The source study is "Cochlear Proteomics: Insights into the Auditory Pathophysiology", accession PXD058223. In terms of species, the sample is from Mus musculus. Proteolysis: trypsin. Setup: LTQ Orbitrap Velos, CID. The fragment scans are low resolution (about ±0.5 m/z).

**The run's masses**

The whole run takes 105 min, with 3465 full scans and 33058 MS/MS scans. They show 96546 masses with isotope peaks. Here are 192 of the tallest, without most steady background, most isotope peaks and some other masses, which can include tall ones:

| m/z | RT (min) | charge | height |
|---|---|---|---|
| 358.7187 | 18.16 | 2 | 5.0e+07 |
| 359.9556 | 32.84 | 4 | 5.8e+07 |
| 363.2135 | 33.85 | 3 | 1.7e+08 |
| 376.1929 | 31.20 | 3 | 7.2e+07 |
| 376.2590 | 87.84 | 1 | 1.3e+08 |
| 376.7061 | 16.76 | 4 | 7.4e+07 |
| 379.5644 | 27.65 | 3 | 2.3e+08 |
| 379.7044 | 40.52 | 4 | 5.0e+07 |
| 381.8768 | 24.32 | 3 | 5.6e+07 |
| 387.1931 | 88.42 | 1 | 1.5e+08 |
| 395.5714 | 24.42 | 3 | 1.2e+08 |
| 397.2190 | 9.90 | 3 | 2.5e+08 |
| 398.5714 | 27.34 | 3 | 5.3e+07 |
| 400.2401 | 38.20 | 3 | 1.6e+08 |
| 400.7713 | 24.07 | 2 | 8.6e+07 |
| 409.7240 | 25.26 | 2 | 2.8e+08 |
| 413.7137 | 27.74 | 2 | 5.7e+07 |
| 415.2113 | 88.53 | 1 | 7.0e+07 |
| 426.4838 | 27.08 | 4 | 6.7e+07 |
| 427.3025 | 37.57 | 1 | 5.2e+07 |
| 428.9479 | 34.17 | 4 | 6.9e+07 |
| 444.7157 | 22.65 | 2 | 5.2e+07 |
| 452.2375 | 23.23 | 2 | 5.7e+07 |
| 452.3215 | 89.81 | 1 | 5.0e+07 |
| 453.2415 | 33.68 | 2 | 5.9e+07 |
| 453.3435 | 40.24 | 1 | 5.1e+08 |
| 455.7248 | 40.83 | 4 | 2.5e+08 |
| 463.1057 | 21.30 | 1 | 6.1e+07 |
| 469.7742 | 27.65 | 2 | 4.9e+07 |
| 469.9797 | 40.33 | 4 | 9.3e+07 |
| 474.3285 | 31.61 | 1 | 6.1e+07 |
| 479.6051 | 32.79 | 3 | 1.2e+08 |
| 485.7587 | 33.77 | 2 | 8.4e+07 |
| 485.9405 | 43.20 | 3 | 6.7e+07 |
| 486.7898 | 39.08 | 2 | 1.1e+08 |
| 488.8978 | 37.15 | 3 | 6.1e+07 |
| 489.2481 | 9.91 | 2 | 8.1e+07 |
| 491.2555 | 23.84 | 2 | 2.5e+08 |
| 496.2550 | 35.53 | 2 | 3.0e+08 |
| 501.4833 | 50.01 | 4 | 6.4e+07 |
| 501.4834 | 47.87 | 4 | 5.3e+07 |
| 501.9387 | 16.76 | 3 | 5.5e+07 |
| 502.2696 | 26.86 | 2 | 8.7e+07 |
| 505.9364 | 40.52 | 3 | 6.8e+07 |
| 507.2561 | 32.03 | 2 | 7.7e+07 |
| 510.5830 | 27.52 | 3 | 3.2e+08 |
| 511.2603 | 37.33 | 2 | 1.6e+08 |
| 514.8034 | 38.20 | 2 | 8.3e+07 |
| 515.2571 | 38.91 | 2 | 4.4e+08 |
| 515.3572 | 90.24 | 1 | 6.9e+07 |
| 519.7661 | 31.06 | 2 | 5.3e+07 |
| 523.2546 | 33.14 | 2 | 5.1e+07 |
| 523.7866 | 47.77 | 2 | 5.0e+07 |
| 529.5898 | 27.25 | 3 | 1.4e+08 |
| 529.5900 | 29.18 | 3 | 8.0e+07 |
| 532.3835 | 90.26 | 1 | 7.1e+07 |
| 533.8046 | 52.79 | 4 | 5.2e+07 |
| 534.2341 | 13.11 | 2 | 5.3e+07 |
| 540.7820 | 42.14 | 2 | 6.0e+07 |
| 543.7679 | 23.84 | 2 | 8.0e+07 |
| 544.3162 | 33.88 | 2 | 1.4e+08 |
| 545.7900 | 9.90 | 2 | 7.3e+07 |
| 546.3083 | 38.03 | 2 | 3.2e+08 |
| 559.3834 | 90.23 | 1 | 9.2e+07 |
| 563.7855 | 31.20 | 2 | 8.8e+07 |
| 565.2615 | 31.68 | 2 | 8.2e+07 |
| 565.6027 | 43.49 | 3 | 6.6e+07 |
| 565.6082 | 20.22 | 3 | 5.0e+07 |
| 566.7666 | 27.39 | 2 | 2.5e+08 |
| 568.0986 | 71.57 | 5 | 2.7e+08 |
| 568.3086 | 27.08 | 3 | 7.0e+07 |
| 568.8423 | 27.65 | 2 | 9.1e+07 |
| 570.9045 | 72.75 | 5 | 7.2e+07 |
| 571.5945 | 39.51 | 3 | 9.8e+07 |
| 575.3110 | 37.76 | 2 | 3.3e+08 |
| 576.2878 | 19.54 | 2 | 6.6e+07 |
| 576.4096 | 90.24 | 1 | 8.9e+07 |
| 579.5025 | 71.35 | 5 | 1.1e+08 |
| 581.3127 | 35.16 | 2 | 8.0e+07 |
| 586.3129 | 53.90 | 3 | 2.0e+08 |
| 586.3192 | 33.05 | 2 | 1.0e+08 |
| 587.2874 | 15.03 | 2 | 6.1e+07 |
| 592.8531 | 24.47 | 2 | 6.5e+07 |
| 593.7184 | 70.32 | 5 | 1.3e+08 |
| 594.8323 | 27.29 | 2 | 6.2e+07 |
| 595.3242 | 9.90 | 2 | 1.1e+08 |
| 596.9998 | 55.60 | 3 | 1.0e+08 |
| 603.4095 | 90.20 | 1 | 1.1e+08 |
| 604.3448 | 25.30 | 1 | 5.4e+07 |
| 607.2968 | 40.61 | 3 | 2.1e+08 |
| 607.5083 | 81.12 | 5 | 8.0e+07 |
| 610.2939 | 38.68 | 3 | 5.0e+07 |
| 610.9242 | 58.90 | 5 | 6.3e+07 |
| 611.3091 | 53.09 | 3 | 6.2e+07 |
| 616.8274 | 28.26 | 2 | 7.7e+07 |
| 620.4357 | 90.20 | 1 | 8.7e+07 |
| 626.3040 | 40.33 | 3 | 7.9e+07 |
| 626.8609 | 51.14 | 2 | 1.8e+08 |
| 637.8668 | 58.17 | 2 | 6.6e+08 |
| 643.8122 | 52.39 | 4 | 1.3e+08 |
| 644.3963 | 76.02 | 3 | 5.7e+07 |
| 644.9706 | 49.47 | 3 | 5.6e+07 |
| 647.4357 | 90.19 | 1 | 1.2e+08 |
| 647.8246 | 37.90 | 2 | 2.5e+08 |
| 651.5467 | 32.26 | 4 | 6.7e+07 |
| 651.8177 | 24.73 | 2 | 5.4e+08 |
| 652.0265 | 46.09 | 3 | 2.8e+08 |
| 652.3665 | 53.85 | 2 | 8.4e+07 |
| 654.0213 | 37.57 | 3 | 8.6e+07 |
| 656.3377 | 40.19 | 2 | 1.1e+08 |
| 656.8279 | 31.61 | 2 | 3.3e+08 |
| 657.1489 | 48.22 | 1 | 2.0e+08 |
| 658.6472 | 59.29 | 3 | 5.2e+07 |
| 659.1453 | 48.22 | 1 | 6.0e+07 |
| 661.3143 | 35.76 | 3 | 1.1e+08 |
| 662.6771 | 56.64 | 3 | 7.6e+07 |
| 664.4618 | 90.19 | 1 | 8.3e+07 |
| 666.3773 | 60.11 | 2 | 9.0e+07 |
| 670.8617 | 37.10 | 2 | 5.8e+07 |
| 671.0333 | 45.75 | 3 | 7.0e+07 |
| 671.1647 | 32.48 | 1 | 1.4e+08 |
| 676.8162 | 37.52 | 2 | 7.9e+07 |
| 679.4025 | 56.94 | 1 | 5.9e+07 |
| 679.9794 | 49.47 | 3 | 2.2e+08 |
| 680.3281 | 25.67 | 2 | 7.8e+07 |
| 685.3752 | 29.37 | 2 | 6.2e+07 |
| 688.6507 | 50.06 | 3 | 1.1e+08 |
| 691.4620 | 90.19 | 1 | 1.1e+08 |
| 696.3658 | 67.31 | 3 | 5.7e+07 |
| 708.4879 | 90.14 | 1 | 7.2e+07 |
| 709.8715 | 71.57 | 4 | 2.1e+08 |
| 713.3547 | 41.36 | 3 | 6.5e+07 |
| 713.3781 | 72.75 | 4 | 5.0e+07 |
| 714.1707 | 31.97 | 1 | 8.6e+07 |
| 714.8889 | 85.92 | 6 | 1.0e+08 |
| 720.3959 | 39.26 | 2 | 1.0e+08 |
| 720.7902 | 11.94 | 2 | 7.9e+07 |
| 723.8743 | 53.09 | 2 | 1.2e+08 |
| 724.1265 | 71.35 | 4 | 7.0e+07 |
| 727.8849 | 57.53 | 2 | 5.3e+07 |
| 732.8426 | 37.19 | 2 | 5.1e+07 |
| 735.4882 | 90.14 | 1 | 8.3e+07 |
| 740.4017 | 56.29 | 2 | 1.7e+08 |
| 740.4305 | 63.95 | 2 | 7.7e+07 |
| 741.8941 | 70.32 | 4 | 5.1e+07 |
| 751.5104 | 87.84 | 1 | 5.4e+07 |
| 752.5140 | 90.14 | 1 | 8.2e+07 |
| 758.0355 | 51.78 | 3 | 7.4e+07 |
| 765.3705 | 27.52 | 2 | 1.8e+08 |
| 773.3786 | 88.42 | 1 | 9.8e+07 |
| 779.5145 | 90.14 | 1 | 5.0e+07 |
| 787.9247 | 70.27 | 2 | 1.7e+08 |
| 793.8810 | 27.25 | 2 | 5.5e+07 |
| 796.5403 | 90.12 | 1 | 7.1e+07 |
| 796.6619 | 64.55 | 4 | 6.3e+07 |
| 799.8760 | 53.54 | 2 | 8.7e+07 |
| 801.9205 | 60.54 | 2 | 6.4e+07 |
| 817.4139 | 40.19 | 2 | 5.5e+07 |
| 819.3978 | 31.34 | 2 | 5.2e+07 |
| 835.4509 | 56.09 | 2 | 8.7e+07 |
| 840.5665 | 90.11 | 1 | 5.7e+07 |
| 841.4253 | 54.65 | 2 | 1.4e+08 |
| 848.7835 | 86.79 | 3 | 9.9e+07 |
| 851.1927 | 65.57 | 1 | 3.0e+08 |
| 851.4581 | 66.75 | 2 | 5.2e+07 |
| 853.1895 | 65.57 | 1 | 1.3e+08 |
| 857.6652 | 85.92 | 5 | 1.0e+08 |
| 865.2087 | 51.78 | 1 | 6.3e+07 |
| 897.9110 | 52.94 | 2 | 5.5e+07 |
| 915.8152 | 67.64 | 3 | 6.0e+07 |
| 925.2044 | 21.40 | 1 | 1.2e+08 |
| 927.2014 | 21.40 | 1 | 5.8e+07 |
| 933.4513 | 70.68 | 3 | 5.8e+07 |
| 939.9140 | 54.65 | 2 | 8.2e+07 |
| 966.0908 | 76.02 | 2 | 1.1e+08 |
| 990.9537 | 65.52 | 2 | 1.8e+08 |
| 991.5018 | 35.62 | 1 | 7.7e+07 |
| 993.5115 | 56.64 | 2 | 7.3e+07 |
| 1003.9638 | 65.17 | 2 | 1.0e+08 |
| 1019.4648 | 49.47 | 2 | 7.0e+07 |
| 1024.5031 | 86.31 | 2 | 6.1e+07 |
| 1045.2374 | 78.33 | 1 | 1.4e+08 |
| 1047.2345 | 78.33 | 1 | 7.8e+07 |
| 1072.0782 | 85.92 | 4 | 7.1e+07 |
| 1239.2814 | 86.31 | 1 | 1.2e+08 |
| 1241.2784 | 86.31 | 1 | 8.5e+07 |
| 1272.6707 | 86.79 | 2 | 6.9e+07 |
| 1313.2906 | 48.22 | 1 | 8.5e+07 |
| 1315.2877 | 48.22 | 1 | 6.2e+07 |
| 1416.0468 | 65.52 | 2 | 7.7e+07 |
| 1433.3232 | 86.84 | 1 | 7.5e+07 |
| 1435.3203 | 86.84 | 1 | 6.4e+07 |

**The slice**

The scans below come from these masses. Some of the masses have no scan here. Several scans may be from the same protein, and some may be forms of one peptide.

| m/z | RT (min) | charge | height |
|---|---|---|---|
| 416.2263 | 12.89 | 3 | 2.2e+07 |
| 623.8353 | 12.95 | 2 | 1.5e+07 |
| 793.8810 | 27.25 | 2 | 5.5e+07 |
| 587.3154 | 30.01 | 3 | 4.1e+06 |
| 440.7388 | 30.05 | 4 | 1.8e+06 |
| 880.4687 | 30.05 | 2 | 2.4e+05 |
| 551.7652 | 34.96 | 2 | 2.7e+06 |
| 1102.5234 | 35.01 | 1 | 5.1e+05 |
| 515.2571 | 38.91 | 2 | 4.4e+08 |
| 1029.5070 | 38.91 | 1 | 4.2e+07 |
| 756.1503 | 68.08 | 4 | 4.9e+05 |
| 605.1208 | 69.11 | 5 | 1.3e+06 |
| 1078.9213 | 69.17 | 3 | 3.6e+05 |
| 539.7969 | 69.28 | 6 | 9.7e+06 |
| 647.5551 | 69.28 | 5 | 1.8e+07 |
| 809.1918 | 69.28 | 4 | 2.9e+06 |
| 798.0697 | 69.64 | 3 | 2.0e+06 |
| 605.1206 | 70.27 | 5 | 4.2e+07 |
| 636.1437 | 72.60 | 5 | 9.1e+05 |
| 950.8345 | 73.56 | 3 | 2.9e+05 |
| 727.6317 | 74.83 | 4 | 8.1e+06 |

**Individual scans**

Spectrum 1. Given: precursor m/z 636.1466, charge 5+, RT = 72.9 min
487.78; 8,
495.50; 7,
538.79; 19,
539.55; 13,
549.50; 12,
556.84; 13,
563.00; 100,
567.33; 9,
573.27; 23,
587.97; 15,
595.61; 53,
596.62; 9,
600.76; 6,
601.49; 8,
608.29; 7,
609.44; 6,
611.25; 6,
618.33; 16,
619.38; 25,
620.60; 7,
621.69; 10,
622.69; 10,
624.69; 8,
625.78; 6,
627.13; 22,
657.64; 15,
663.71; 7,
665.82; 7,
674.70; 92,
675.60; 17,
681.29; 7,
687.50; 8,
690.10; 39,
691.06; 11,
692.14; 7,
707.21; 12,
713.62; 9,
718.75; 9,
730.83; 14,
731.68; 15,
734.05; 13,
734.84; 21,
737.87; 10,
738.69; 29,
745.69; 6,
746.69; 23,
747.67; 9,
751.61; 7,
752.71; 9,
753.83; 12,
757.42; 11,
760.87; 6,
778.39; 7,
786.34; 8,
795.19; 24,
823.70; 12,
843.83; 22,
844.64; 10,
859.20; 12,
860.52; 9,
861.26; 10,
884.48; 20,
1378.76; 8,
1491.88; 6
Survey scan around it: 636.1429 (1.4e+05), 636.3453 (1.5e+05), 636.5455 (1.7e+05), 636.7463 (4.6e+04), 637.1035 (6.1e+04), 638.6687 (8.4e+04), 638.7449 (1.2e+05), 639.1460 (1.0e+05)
Likeliest peptide: not identified

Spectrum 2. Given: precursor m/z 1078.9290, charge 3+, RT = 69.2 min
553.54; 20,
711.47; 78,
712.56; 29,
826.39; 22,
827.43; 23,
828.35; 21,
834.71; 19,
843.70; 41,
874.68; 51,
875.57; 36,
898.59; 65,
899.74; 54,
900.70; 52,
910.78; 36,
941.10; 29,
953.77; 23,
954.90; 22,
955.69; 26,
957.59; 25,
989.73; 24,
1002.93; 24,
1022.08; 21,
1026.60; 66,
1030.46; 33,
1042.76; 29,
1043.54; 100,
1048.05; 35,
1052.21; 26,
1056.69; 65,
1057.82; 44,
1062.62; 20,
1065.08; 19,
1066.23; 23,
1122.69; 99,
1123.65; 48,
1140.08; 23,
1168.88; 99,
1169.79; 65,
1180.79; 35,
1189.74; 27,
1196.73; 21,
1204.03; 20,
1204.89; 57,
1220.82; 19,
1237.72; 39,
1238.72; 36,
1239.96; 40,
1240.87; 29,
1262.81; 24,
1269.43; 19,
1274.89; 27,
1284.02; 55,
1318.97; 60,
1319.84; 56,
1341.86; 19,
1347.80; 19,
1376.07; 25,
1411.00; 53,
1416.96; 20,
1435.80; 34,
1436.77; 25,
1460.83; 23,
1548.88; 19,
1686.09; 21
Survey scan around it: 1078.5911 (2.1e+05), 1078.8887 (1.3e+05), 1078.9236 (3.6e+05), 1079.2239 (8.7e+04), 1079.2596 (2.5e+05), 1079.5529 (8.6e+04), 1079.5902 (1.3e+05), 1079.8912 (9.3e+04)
Likeliest peptide: KVADALASAAGHLDDLPGALSALSDLHAHKLR selected as M+1, probable, 90%
Source protein: Hemoglobin subunit alpha (Hba, P01942) (or a close relative)
Marked peaks:
mz,ion
553.54,y4
827.43,b9
834.71,y16-H2O^2
843.70,y16^2
874.68,y7
875.57,y7 M+1
898.59,b10
941.10,y28^3
955.69,b11
957.59,y18^2
989.73,y8
1002.93,y30^3
1062.62,y20-H2O^2
1140.08,y21^2
1168.88,y22^2
1180.79,b25^2
1189.74,y10
1204.03,y23^2
1239.96,y24^2
1318.97,y26^2
1347.80,y12
1411.00,y28^2
1435.80,b15
1436.77,b15 M+1
1460.83,y13
1548.88,b16
1686.09,y16

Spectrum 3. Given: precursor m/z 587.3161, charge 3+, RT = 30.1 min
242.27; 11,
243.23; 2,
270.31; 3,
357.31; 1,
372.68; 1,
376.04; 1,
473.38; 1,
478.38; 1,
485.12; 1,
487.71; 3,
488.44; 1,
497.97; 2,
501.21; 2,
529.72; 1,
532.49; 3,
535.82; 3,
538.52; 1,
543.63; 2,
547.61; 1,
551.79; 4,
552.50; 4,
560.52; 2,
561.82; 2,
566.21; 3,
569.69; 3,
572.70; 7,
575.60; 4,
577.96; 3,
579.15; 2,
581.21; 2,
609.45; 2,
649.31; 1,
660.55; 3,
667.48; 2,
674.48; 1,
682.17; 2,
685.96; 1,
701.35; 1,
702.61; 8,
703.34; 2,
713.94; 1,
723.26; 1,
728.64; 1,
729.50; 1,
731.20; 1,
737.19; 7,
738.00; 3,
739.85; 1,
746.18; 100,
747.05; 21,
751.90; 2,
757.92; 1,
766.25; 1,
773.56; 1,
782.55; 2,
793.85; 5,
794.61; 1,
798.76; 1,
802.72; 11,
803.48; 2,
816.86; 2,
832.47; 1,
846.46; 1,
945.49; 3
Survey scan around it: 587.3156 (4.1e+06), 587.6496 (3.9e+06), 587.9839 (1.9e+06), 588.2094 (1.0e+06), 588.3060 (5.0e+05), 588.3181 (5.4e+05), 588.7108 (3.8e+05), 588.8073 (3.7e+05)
Likeliest peptide: (+57.02)-VLSGEDKSNIKAAWGK, probable, 85%
Source protein: Hemoglobin subunit alpha (Hba, P01942) (or a close relative)
Marked peaks:
mz,ion
242.27,a2
270.31,b2
532.49,y5
660.55,y6
702.61,y13^2
737.19,y14-H2O^2
746.18,y14^2
802.72,y15^2

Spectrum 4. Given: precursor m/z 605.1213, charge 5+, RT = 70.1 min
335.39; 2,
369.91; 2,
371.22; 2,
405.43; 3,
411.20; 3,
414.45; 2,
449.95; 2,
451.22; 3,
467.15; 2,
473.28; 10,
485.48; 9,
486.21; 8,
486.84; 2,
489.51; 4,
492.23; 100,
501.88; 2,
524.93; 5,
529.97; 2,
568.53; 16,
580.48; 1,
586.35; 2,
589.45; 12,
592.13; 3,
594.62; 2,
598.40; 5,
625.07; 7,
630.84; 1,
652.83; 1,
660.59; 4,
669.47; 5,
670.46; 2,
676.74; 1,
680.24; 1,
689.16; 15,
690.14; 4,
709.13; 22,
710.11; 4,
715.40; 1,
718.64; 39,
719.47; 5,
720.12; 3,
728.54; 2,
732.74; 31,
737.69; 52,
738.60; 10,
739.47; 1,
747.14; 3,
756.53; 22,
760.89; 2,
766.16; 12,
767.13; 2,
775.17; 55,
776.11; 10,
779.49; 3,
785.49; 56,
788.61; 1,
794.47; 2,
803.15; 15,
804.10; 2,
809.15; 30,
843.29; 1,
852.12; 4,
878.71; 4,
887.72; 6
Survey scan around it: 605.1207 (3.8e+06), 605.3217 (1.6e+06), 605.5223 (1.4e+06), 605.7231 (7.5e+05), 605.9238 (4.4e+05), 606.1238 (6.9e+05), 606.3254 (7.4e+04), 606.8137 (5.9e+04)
Likeliest peptide: KVADALASAAGHLDDLPGALSALSDLH(+57.02)AHK, unlikely, 25%; KVADALASAAGHLDDLPGALSALSDLHAH(+57.02)K, unlikely, 25%; KVADALASAAGHLDDLPGALSALSD(+57.02)LHAHK, unlikely, 15%
Source protein: Hemoglobin subunit alpha (Hba, P01942) (or a close relative), if the peptide is right
Marked peaks (best match):
mz,ion
485.48,b5
568.53,y10^2 or b18^3
598.40,b6
669.47,b7
670.46,b7 M+1
689.16,y13^2
709.13,y20^3
718.64,b15^2
732.74,y21^3
737.69,y14^2
756.53,b8
766.16,b16-H2O^2
775.17,b16^2
785.49,y23^3
809.15,y24^3
887.72,b19^2

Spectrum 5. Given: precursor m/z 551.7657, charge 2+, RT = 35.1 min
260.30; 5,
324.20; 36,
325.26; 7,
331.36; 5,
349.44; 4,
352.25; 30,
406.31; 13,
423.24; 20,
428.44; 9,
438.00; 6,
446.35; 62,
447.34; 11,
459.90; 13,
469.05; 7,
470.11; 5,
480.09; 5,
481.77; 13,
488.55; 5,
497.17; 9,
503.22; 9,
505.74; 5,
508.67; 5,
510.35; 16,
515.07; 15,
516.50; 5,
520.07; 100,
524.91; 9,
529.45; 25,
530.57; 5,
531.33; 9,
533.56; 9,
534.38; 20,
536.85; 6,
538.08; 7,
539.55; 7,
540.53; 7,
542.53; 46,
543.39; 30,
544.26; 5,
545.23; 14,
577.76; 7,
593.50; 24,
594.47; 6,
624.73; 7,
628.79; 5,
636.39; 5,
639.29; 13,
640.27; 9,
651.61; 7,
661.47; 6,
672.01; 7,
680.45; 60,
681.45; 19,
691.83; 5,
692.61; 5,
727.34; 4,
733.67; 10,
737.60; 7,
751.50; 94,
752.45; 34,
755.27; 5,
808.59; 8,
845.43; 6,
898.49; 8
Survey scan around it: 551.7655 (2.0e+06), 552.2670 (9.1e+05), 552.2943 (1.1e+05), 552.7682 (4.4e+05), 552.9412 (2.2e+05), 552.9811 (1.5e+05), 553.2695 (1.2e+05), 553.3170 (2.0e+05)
Likeliest peptide: (+57.02)-M(+15.99)FASFPTTK, probable, 90%
Source protein: Hemoglobin subunit alpha (Hba, P01942) (or a close relative)
Marked peaks:
mz,ion
324.20,a2
331.36,y3-H2O
349.44,y3
352.25,b2
423.24,b3
446.35,y4
447.34,y4 M+1
510.35,b4
542.53,prec-H2O^2
593.50,y5
594.47,y5 M+1
639.29,b5-H2O
680.45,y6
681.45,y6 M+1
751.50,y7
752.45,y7 M+1
898.49,y8

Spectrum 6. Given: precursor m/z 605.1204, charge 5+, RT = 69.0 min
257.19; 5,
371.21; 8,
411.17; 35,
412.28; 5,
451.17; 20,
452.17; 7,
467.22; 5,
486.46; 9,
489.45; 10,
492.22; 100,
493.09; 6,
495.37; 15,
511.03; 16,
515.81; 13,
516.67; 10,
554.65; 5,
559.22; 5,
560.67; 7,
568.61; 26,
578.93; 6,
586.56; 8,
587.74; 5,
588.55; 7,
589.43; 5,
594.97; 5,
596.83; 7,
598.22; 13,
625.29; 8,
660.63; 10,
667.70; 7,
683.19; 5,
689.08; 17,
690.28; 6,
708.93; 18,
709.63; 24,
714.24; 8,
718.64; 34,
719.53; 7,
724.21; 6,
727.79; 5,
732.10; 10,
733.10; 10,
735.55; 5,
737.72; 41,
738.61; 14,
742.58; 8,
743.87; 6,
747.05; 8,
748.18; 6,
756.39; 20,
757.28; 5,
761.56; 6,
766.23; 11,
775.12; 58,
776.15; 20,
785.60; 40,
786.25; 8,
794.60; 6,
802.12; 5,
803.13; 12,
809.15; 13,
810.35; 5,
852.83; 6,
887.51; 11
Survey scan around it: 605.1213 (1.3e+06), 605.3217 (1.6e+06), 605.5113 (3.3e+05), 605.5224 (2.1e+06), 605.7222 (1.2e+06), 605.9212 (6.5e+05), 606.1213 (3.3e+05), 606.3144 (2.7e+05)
Likeliest peptide: KVADALASAAGHLDDLPGALSALSDLHAH(+57.02)K, unlikely, 15%; KVADALASAAGHLDDLPGALSALSD(+57.02)LHAHK, unlikely, 15%; KVADALASAAGHLDDLPGALSALSDLH(+57.02)AHK, unlikely, 5%
Source protein: Hemoglobin subunit alpha (Hba, P01942) (or a close relative), if the peptide is right
Marked peaks (best match):
mz,ion
467.22,b5-H2O
489.45,y8^2
598.22,b6
660.63,y12^2 or b14^2
689.08,y13^2
708.93,y20^3
718.64,b15^2
737.72,y14^2
756.39,b8
757.28,b8 M+1
775.12,b16^2
887.51,b19^2

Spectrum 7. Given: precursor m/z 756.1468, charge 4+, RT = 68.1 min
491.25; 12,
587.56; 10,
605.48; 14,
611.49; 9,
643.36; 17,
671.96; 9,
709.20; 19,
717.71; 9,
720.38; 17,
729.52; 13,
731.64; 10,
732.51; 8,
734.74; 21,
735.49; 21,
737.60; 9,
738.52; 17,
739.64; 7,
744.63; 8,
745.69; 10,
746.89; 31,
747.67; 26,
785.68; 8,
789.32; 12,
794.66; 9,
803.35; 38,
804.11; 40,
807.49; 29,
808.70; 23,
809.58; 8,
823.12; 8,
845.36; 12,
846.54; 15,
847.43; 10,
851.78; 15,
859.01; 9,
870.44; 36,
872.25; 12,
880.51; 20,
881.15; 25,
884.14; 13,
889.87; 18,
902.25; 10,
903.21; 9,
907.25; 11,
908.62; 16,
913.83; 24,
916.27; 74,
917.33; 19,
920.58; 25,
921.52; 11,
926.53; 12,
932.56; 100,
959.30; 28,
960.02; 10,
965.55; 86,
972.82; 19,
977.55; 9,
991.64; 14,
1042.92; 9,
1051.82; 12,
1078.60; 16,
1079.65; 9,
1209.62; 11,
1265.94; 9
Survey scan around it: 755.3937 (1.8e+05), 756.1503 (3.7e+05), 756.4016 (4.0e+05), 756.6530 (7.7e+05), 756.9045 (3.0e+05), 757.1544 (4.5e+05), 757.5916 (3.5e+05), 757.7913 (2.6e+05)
Likeliest peptide: KVADALASAAGHLD(+57.02)DLPGALSALSDLHAHK, possible, 40%; KVADALASAAGHLDD(+57.02)LPGALSALSDLHAHK, unlikely, 15%; KVADALASAAGH(+57.02)LDDLPGALSALSDLHAHK, unlikely, 15%
Source protein: Hemoglobin subunit alpha (Hba, P01942) (or a close relative), if the peptide is right
Marked peaks (best match):
mz,ion
605.48,y5
720.38,y6
746.89,b15^2
803.35,b16^2
807.49,y7
823.12,y16^2
870.44,y26^3
880.51,b18^2 or b10-H2O
916.27,b19^2
920.58,y8
921.52,y8 M+1
932.56,y28^3
965.55,y18^2 or y29^3
972.82,b20^2
991.64,y9
1051.82,b22^2
1078.60,y10
1079.65,y10 M+1
1265.94,b26^2

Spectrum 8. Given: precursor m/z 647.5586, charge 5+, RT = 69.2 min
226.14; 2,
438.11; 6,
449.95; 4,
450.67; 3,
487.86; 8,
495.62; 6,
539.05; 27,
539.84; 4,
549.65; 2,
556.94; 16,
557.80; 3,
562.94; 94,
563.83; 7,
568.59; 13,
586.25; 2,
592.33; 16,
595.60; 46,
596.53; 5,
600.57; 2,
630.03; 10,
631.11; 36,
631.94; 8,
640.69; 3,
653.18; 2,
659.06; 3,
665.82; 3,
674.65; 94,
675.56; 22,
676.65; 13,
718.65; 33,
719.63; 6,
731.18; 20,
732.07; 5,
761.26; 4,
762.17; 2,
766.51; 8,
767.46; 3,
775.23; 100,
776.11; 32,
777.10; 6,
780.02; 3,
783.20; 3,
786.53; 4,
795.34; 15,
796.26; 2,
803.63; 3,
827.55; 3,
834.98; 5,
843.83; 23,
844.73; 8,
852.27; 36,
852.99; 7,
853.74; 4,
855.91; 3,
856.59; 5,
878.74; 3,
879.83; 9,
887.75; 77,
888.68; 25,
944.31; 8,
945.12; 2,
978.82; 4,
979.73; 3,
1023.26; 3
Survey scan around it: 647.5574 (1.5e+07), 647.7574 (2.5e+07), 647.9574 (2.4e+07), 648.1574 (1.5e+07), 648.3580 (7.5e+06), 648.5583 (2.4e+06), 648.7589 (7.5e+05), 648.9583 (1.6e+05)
Likeliest peptide: KVADALASAAGHLDDLPGALSALSDLHAHKLR, probable, 90%
Source protein: Hemoglobin subunit alpha (Hba, P01942) (or a close relative)
Marked peaks:
mz,ion
539.05,y9^2
562.94,y16^3
568.59,b18^3
592.33,b19^3
595.60,y10^2
630.03,b20^3
631.11,y11^2
674.65,y12^2
718.65,b15^2
731.18,y13^2
775.23,b16^2
795.34,y15^2
827.55,b9
843.83,y16^2
852.27,b18^2
879.83,y26^3
887.75,b19^2
944.31,b20^2
1023.26,b22^2

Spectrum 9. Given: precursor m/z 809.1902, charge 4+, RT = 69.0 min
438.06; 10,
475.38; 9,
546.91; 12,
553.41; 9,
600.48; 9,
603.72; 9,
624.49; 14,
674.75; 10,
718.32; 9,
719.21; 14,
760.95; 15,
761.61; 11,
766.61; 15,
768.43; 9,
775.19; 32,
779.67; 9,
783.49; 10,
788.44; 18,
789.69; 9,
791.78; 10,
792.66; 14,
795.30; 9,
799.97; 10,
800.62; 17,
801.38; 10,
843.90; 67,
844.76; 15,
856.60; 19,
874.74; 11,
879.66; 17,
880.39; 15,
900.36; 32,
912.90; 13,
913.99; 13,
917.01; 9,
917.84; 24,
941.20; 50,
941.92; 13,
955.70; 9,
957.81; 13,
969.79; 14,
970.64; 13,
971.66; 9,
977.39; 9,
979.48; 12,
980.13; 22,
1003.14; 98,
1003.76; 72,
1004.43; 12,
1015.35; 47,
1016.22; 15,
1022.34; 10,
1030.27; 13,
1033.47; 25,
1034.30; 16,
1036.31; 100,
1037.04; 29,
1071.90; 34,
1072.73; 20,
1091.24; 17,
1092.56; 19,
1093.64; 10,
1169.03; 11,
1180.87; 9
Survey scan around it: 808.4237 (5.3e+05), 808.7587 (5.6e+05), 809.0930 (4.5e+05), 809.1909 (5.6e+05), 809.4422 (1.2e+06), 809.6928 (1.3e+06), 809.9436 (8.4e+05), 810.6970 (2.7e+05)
Same neutral mass as scan 8, at another charge and at about the same time. Recurring here: scan 8's b15^2, b16^2 and y16^2.
Likeliest peptide: KVADALASAAGHLDDLPGALSALSDLHAHKLR, confident, 99%
Source protein: Hemoglobin subunit alpha (Hba, P01942) (or a close relative)
Marked peaks:
mz,ion
546.91,b12^2
553.41,y4
624.49,y5
718.32,b15^2
761.61,y6
775.19,b16^2
843.90,y16^2
900.36,y17^2
941.20,y28^3
957.81,y18^2
1003.14,y30^3
1015.35,y19^2
1036.31,y31^3
1071.90,y20^2
1092.56,b12
1093.64,b12 M+1
1180.87,b25^2

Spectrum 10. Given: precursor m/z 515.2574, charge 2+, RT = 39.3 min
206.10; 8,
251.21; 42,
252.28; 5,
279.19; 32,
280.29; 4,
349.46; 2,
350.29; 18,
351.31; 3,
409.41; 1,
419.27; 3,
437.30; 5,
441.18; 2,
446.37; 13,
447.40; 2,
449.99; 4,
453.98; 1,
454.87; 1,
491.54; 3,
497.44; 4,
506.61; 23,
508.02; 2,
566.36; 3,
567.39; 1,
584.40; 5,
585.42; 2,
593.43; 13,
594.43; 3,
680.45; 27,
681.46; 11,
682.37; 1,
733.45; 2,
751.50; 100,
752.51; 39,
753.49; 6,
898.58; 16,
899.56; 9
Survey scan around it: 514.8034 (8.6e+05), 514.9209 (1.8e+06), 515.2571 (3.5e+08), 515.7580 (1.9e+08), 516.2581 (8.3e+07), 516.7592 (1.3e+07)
Compared with scan 5, the neutral mass is about 73.02 Da lighter. The peaks in common include that scan's y4, y5, y6, y7 and y8. Moved by the same mass: that scan's b2 to 279.19, b3 to 350.29, b4 to 437.30.
Likeliest peptide: MFASFPTTK, confident, 99%
Source protein: Hemoglobin subunit alpha (Hba, P01942) (or a close relative)
Marked peaks:
mz,ion
251.21,a2
279.19,b2
350.29,b3
351.31,b3 M+1
419.27,b4-H2O
437.30,b4
446.37,y4
447.40,y4 M+1
449.99,y8^2
506.61,prec-H2O^2
566.36,b5-H2O
567.39,b5-H2O M+1
584.40,b5
585.42,b5 M+1
593.43,y5
594.43,y5 M+1
680.45,y6
733.45,y7-H2O
751.50,y7
752.51,y7 M+1
898.58,y8
899.56,y8 M+1

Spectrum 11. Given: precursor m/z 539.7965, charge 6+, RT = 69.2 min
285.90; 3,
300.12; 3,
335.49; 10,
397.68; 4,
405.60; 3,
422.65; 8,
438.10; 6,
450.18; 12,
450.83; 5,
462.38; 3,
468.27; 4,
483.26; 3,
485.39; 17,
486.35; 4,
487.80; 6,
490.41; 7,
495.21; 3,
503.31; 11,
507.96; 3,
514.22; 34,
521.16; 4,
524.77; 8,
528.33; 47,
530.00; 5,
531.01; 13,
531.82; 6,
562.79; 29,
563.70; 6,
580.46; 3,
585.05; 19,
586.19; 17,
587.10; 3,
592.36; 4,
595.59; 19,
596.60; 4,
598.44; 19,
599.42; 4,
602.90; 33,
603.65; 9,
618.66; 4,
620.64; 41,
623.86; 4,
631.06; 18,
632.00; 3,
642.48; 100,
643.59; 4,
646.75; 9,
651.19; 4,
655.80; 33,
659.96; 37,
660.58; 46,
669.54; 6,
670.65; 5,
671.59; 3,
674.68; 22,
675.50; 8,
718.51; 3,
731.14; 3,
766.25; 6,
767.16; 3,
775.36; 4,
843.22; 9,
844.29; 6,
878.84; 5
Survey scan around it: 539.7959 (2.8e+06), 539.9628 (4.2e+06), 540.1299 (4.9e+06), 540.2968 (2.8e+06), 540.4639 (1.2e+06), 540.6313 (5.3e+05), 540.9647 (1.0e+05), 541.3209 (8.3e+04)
The same neutral mass as scan 8, in a different charge state and at about the same time. The peaks in common include that scan's y10^2, y11^2 and y12^2.
Likeliest peptide: KVADALASAAGHLDDLPGALSALSDLHAHKLR, confident, 99%
Source protein: Hemoglobin subunit alpha (Hba, P01942) (or a close relative)
Marked peaks:
mz,ion
335.49,b7^2
468.27,b5-NH3
485.39,b5
486.35,b5 M+1
595.59,y10^2
598.44,b6
599.42,b6 M+1
631.06,y11^2
669.54,b7
674.68,y12^2
843.22,b18-H2O^2 or y16^2

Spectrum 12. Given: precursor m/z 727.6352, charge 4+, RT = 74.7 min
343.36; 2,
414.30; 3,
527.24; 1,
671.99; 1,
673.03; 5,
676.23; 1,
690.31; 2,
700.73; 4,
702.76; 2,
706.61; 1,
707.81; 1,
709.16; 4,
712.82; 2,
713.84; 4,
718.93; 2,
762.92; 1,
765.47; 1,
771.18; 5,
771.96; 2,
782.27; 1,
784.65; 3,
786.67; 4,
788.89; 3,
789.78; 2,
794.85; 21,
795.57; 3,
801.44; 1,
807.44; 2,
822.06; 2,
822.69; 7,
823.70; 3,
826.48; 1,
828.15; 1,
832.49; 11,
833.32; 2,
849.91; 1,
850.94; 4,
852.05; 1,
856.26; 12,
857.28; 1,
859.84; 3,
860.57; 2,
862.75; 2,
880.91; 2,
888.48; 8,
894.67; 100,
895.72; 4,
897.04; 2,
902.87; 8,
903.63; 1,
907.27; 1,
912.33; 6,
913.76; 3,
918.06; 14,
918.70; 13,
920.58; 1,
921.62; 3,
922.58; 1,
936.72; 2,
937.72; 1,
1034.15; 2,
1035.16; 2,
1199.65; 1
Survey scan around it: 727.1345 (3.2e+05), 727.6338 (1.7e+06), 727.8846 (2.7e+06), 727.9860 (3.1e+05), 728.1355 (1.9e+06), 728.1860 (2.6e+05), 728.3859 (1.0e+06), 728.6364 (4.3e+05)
Likeliest peptide: IADALASAAGH(+57.02)LDDLPGALSALSDLHAHK, possible, 40%; (+57.02)-IADALASAAGHLDDLPGALSALSDLHAHK, unlikely, 15%; IAD(+57.02)ALASAAGHLDDLPGALSALSDLHAHK, unlikely, 10%; IADALASAAGHLD(+57.02)DLPGALSALSDLHAHK, unlikely, 5%
Source protein: a variant or close relative of Hemoglobin subunit alpha (Hba, P01942), if the peptide is right
Marked peaks (best match):
mz,ion
794.85,b16^2
902.87,y27-H2O^3 or y27-NH3^3
1034.15,y19^2

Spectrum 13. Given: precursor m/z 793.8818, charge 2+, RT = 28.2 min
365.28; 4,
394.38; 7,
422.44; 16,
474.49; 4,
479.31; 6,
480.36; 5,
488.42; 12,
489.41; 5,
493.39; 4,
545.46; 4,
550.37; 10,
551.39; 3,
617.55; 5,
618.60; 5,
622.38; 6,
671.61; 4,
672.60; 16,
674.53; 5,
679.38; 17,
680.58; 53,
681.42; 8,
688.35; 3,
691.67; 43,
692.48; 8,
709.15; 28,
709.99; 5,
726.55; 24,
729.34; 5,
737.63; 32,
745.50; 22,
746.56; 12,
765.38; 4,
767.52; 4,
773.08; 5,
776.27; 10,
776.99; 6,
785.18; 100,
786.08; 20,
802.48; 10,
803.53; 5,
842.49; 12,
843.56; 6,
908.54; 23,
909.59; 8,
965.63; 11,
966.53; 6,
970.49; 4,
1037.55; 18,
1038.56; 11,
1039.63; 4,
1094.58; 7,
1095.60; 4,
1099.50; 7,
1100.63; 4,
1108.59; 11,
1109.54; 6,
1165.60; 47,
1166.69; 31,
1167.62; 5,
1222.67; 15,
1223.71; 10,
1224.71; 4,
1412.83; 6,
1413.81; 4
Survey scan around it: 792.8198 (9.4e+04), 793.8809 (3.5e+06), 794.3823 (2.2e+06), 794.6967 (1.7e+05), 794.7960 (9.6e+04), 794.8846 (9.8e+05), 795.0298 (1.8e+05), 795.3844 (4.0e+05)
Likeliest peptide: no peptide assigned

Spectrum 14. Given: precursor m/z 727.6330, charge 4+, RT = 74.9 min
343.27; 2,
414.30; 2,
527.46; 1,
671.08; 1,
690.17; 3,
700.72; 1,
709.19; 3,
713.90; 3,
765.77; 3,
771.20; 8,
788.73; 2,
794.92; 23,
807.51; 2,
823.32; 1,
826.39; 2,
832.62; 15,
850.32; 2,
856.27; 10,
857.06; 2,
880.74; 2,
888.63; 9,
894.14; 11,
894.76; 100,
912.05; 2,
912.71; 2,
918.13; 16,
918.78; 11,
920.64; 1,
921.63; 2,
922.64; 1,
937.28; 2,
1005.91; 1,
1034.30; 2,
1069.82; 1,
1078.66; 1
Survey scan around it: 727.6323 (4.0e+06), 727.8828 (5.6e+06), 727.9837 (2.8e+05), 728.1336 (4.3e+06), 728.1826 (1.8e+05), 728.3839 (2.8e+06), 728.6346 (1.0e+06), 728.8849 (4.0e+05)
Likeliest peptide: (+57.02)-IADALASAAGHLDDLPGALSALSDLHAHK, unlikely, 15%; IADALASAAGH(+57.02)LDDLPGALSALSDLHAHK, unlikely, 10%; IAD(+57.02)ALASAAGHLDDLPGALSALSDLHAHK, unlikely, 10%
Source protein: a variant or close relative of Hemoglobin subunit alpha (Hba, P01942), if the peptide is right
Marked peaks (best match):
mz,ion
709.19,y14^2
765.77,y15^2
794.92,b16^2

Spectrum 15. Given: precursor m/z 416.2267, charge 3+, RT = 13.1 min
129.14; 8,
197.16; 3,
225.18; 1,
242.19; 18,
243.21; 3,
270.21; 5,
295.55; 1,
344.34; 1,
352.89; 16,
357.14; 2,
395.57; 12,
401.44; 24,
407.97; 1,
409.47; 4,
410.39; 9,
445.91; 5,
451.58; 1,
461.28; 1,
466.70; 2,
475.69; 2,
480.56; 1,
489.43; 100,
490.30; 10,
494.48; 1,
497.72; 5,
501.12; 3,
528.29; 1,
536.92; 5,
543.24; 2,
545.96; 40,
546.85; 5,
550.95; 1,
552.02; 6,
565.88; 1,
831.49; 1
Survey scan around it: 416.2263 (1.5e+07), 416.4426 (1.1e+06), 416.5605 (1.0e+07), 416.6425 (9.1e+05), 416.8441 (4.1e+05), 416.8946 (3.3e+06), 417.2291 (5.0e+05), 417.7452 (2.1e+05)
Compared with scan 3, this peptide measures about 513.27 Da lighter. Recurring here: that scan's b2. Moved by the same mass, divided by the ion's charge: that scan's y13^2 to 445.91 (y8^2 here), y14^2 to 489.43 (y9^2 here), y15^2 to 545.96 (y10^2 here).
Likeliest peptide: (+57.02)-VLSGEDKSNIK, probable, 85%
Source protein: Hemoglobin subunit alpha (Hba, P01942) (or a close relative)
Marked peaks:
mz,ion
197.16,y5^3
242.19,a2 or y2-H2O
270.21,b2
352.89,y6^2
410.39,prec-H2O^3
445.91,y8^2
489.43,y9^2
536.92,y10-H2O^2
543.24,b5
545.96,y10^2

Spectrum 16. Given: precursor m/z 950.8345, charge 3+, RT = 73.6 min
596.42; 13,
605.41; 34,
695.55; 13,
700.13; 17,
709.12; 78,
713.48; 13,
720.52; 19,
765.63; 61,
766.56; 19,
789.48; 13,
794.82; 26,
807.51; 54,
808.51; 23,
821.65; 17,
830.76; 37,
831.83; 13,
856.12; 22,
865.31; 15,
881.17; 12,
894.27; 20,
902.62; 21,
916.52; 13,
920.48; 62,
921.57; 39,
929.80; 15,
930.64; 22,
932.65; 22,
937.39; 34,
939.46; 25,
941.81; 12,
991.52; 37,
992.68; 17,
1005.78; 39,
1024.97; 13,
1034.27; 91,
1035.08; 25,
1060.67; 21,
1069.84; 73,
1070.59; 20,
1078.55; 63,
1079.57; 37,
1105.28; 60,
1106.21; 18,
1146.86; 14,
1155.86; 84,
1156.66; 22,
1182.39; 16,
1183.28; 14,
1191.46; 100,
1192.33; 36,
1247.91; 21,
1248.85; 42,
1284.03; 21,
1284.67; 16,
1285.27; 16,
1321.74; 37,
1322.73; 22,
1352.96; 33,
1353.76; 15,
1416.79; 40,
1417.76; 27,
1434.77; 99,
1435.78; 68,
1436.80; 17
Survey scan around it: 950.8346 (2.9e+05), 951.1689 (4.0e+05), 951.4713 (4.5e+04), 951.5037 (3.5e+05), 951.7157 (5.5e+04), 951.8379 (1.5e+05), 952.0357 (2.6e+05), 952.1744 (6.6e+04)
Likeliest peptide: IADALASAAGHLDDLPGALSALSDLHAHK, confident, 99%
Source protein: a variant or close relative of Hemoglobin subunit alpha (Hba, P01942)
Marked peaks:
mz,ion
596.42,y11^2
605.41,y5
709.12,y14^2
713.48,b8 or y21^3
720.52,y6
765.63,y15^2
789.48,y7-H2O
794.82,b17^2
807.51,y7
808.51,y7 M+1
821.65,b18-H2O^2 or y25-H2O^3
830.76,b18^2
920.48,y8
921.57,y8 M+1
930.64,b20^2
937.39,y18^2
991.52,y9
992.68,y9 M+1
1005.78,y19^2
1034.27,y20^2
1060.67,y21-H2O^2 or y10-H2O
1069.84,y21^2
1078.55,y10
1079.57,y10 M+1
1105.28,y22^2
1248.85,b26^2
1321.74,b14
1322.73,b14 M+1
1352.96,b28^2
1416.79,y14
1417.76,y14 M+1
1434.77,b15
1435.78,b15 M+1

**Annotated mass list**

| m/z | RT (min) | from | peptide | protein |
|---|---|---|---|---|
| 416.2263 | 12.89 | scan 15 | (+57.02)-VLSGEDKSNIK | Hba (or a close relative) |
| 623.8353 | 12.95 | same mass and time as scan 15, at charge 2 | (+57.02)-VLSGEDKSNIK | Hba (or a close relative) |
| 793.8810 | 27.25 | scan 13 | no label | - |
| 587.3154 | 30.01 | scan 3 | (+57.02)-VLSGEDKSNIKAAWGK | Hba (or a close relative) |
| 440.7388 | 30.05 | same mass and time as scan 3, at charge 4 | (+57.02)-VLSGEDKSNIKAAWGK | Hba (or a close relative) |
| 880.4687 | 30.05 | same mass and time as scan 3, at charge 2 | (+57.02)-VLSGEDKSNIKAAWGK | Hba (or a close relative) |
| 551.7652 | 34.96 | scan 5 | (+57.02)-M(+15.99)FASFPTTK | Hba (or a close relative) |
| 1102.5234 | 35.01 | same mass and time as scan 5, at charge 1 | (+57.02)-M(+15.99)FASFPTTK | Hba (or a close relative) |
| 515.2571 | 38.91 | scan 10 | MFASFPTTK | Hba (or a close relative) |
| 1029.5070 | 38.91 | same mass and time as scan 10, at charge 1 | MFASFPTTK | Hba (or a close relative) |
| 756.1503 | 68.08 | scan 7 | KVADALASAAGHLD(+57.02)DLPGALSALSDLHAHK (only a guess) | Hba (or a close relative), if the peptide is right |
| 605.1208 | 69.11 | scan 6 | KVADALASAAGHLDDLPGALSALSDLHAH(+57.02)K (only a guess) | Hba (or a close relative), if the peptide is right |
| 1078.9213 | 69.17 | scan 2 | KVADALASAAGHLDDLPGALSALSDLHAHKLR selected as M+1 | Hba (or a close relative) |
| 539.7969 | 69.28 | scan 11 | KVADALASAAGHLDDLPGALSALSDLHAHKLR | Hba (or a close relative) |
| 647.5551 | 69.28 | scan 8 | KVADALASAAGHLDDLPGALSALSDLHAHKLR | Hba (or a close relative) |
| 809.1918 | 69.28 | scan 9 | KVADALASAAGHLDDLPGALSALSDLHAHKLR | Hba (or a close relative) |
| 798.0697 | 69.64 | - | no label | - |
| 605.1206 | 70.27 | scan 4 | KVADALASAAGHLDDLPGALSALSDLH(+57.02)AHK (only a guess) | Hba (or a close relative), if the peptide is right |
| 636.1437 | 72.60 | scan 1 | no label | - |
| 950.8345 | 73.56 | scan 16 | IADALASAAGHLDDLPGALSALSDLHAHK | a variant or close relative of Hba |
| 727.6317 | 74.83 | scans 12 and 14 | IADALASAAGH(+57.02)LDDLPGALSALSDLHAHK (only a guess) | a variant or close relative of Hba, if the peptide is right |

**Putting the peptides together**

- Scans 2, 3, 5, 8, 9, 10, 11, 15 and 16: 5 peptides of Hemoglobin subunit alpha (Hba, P01942) or of its close relatives. Scans 4, 6, 7, 12 and 14 may belong here too.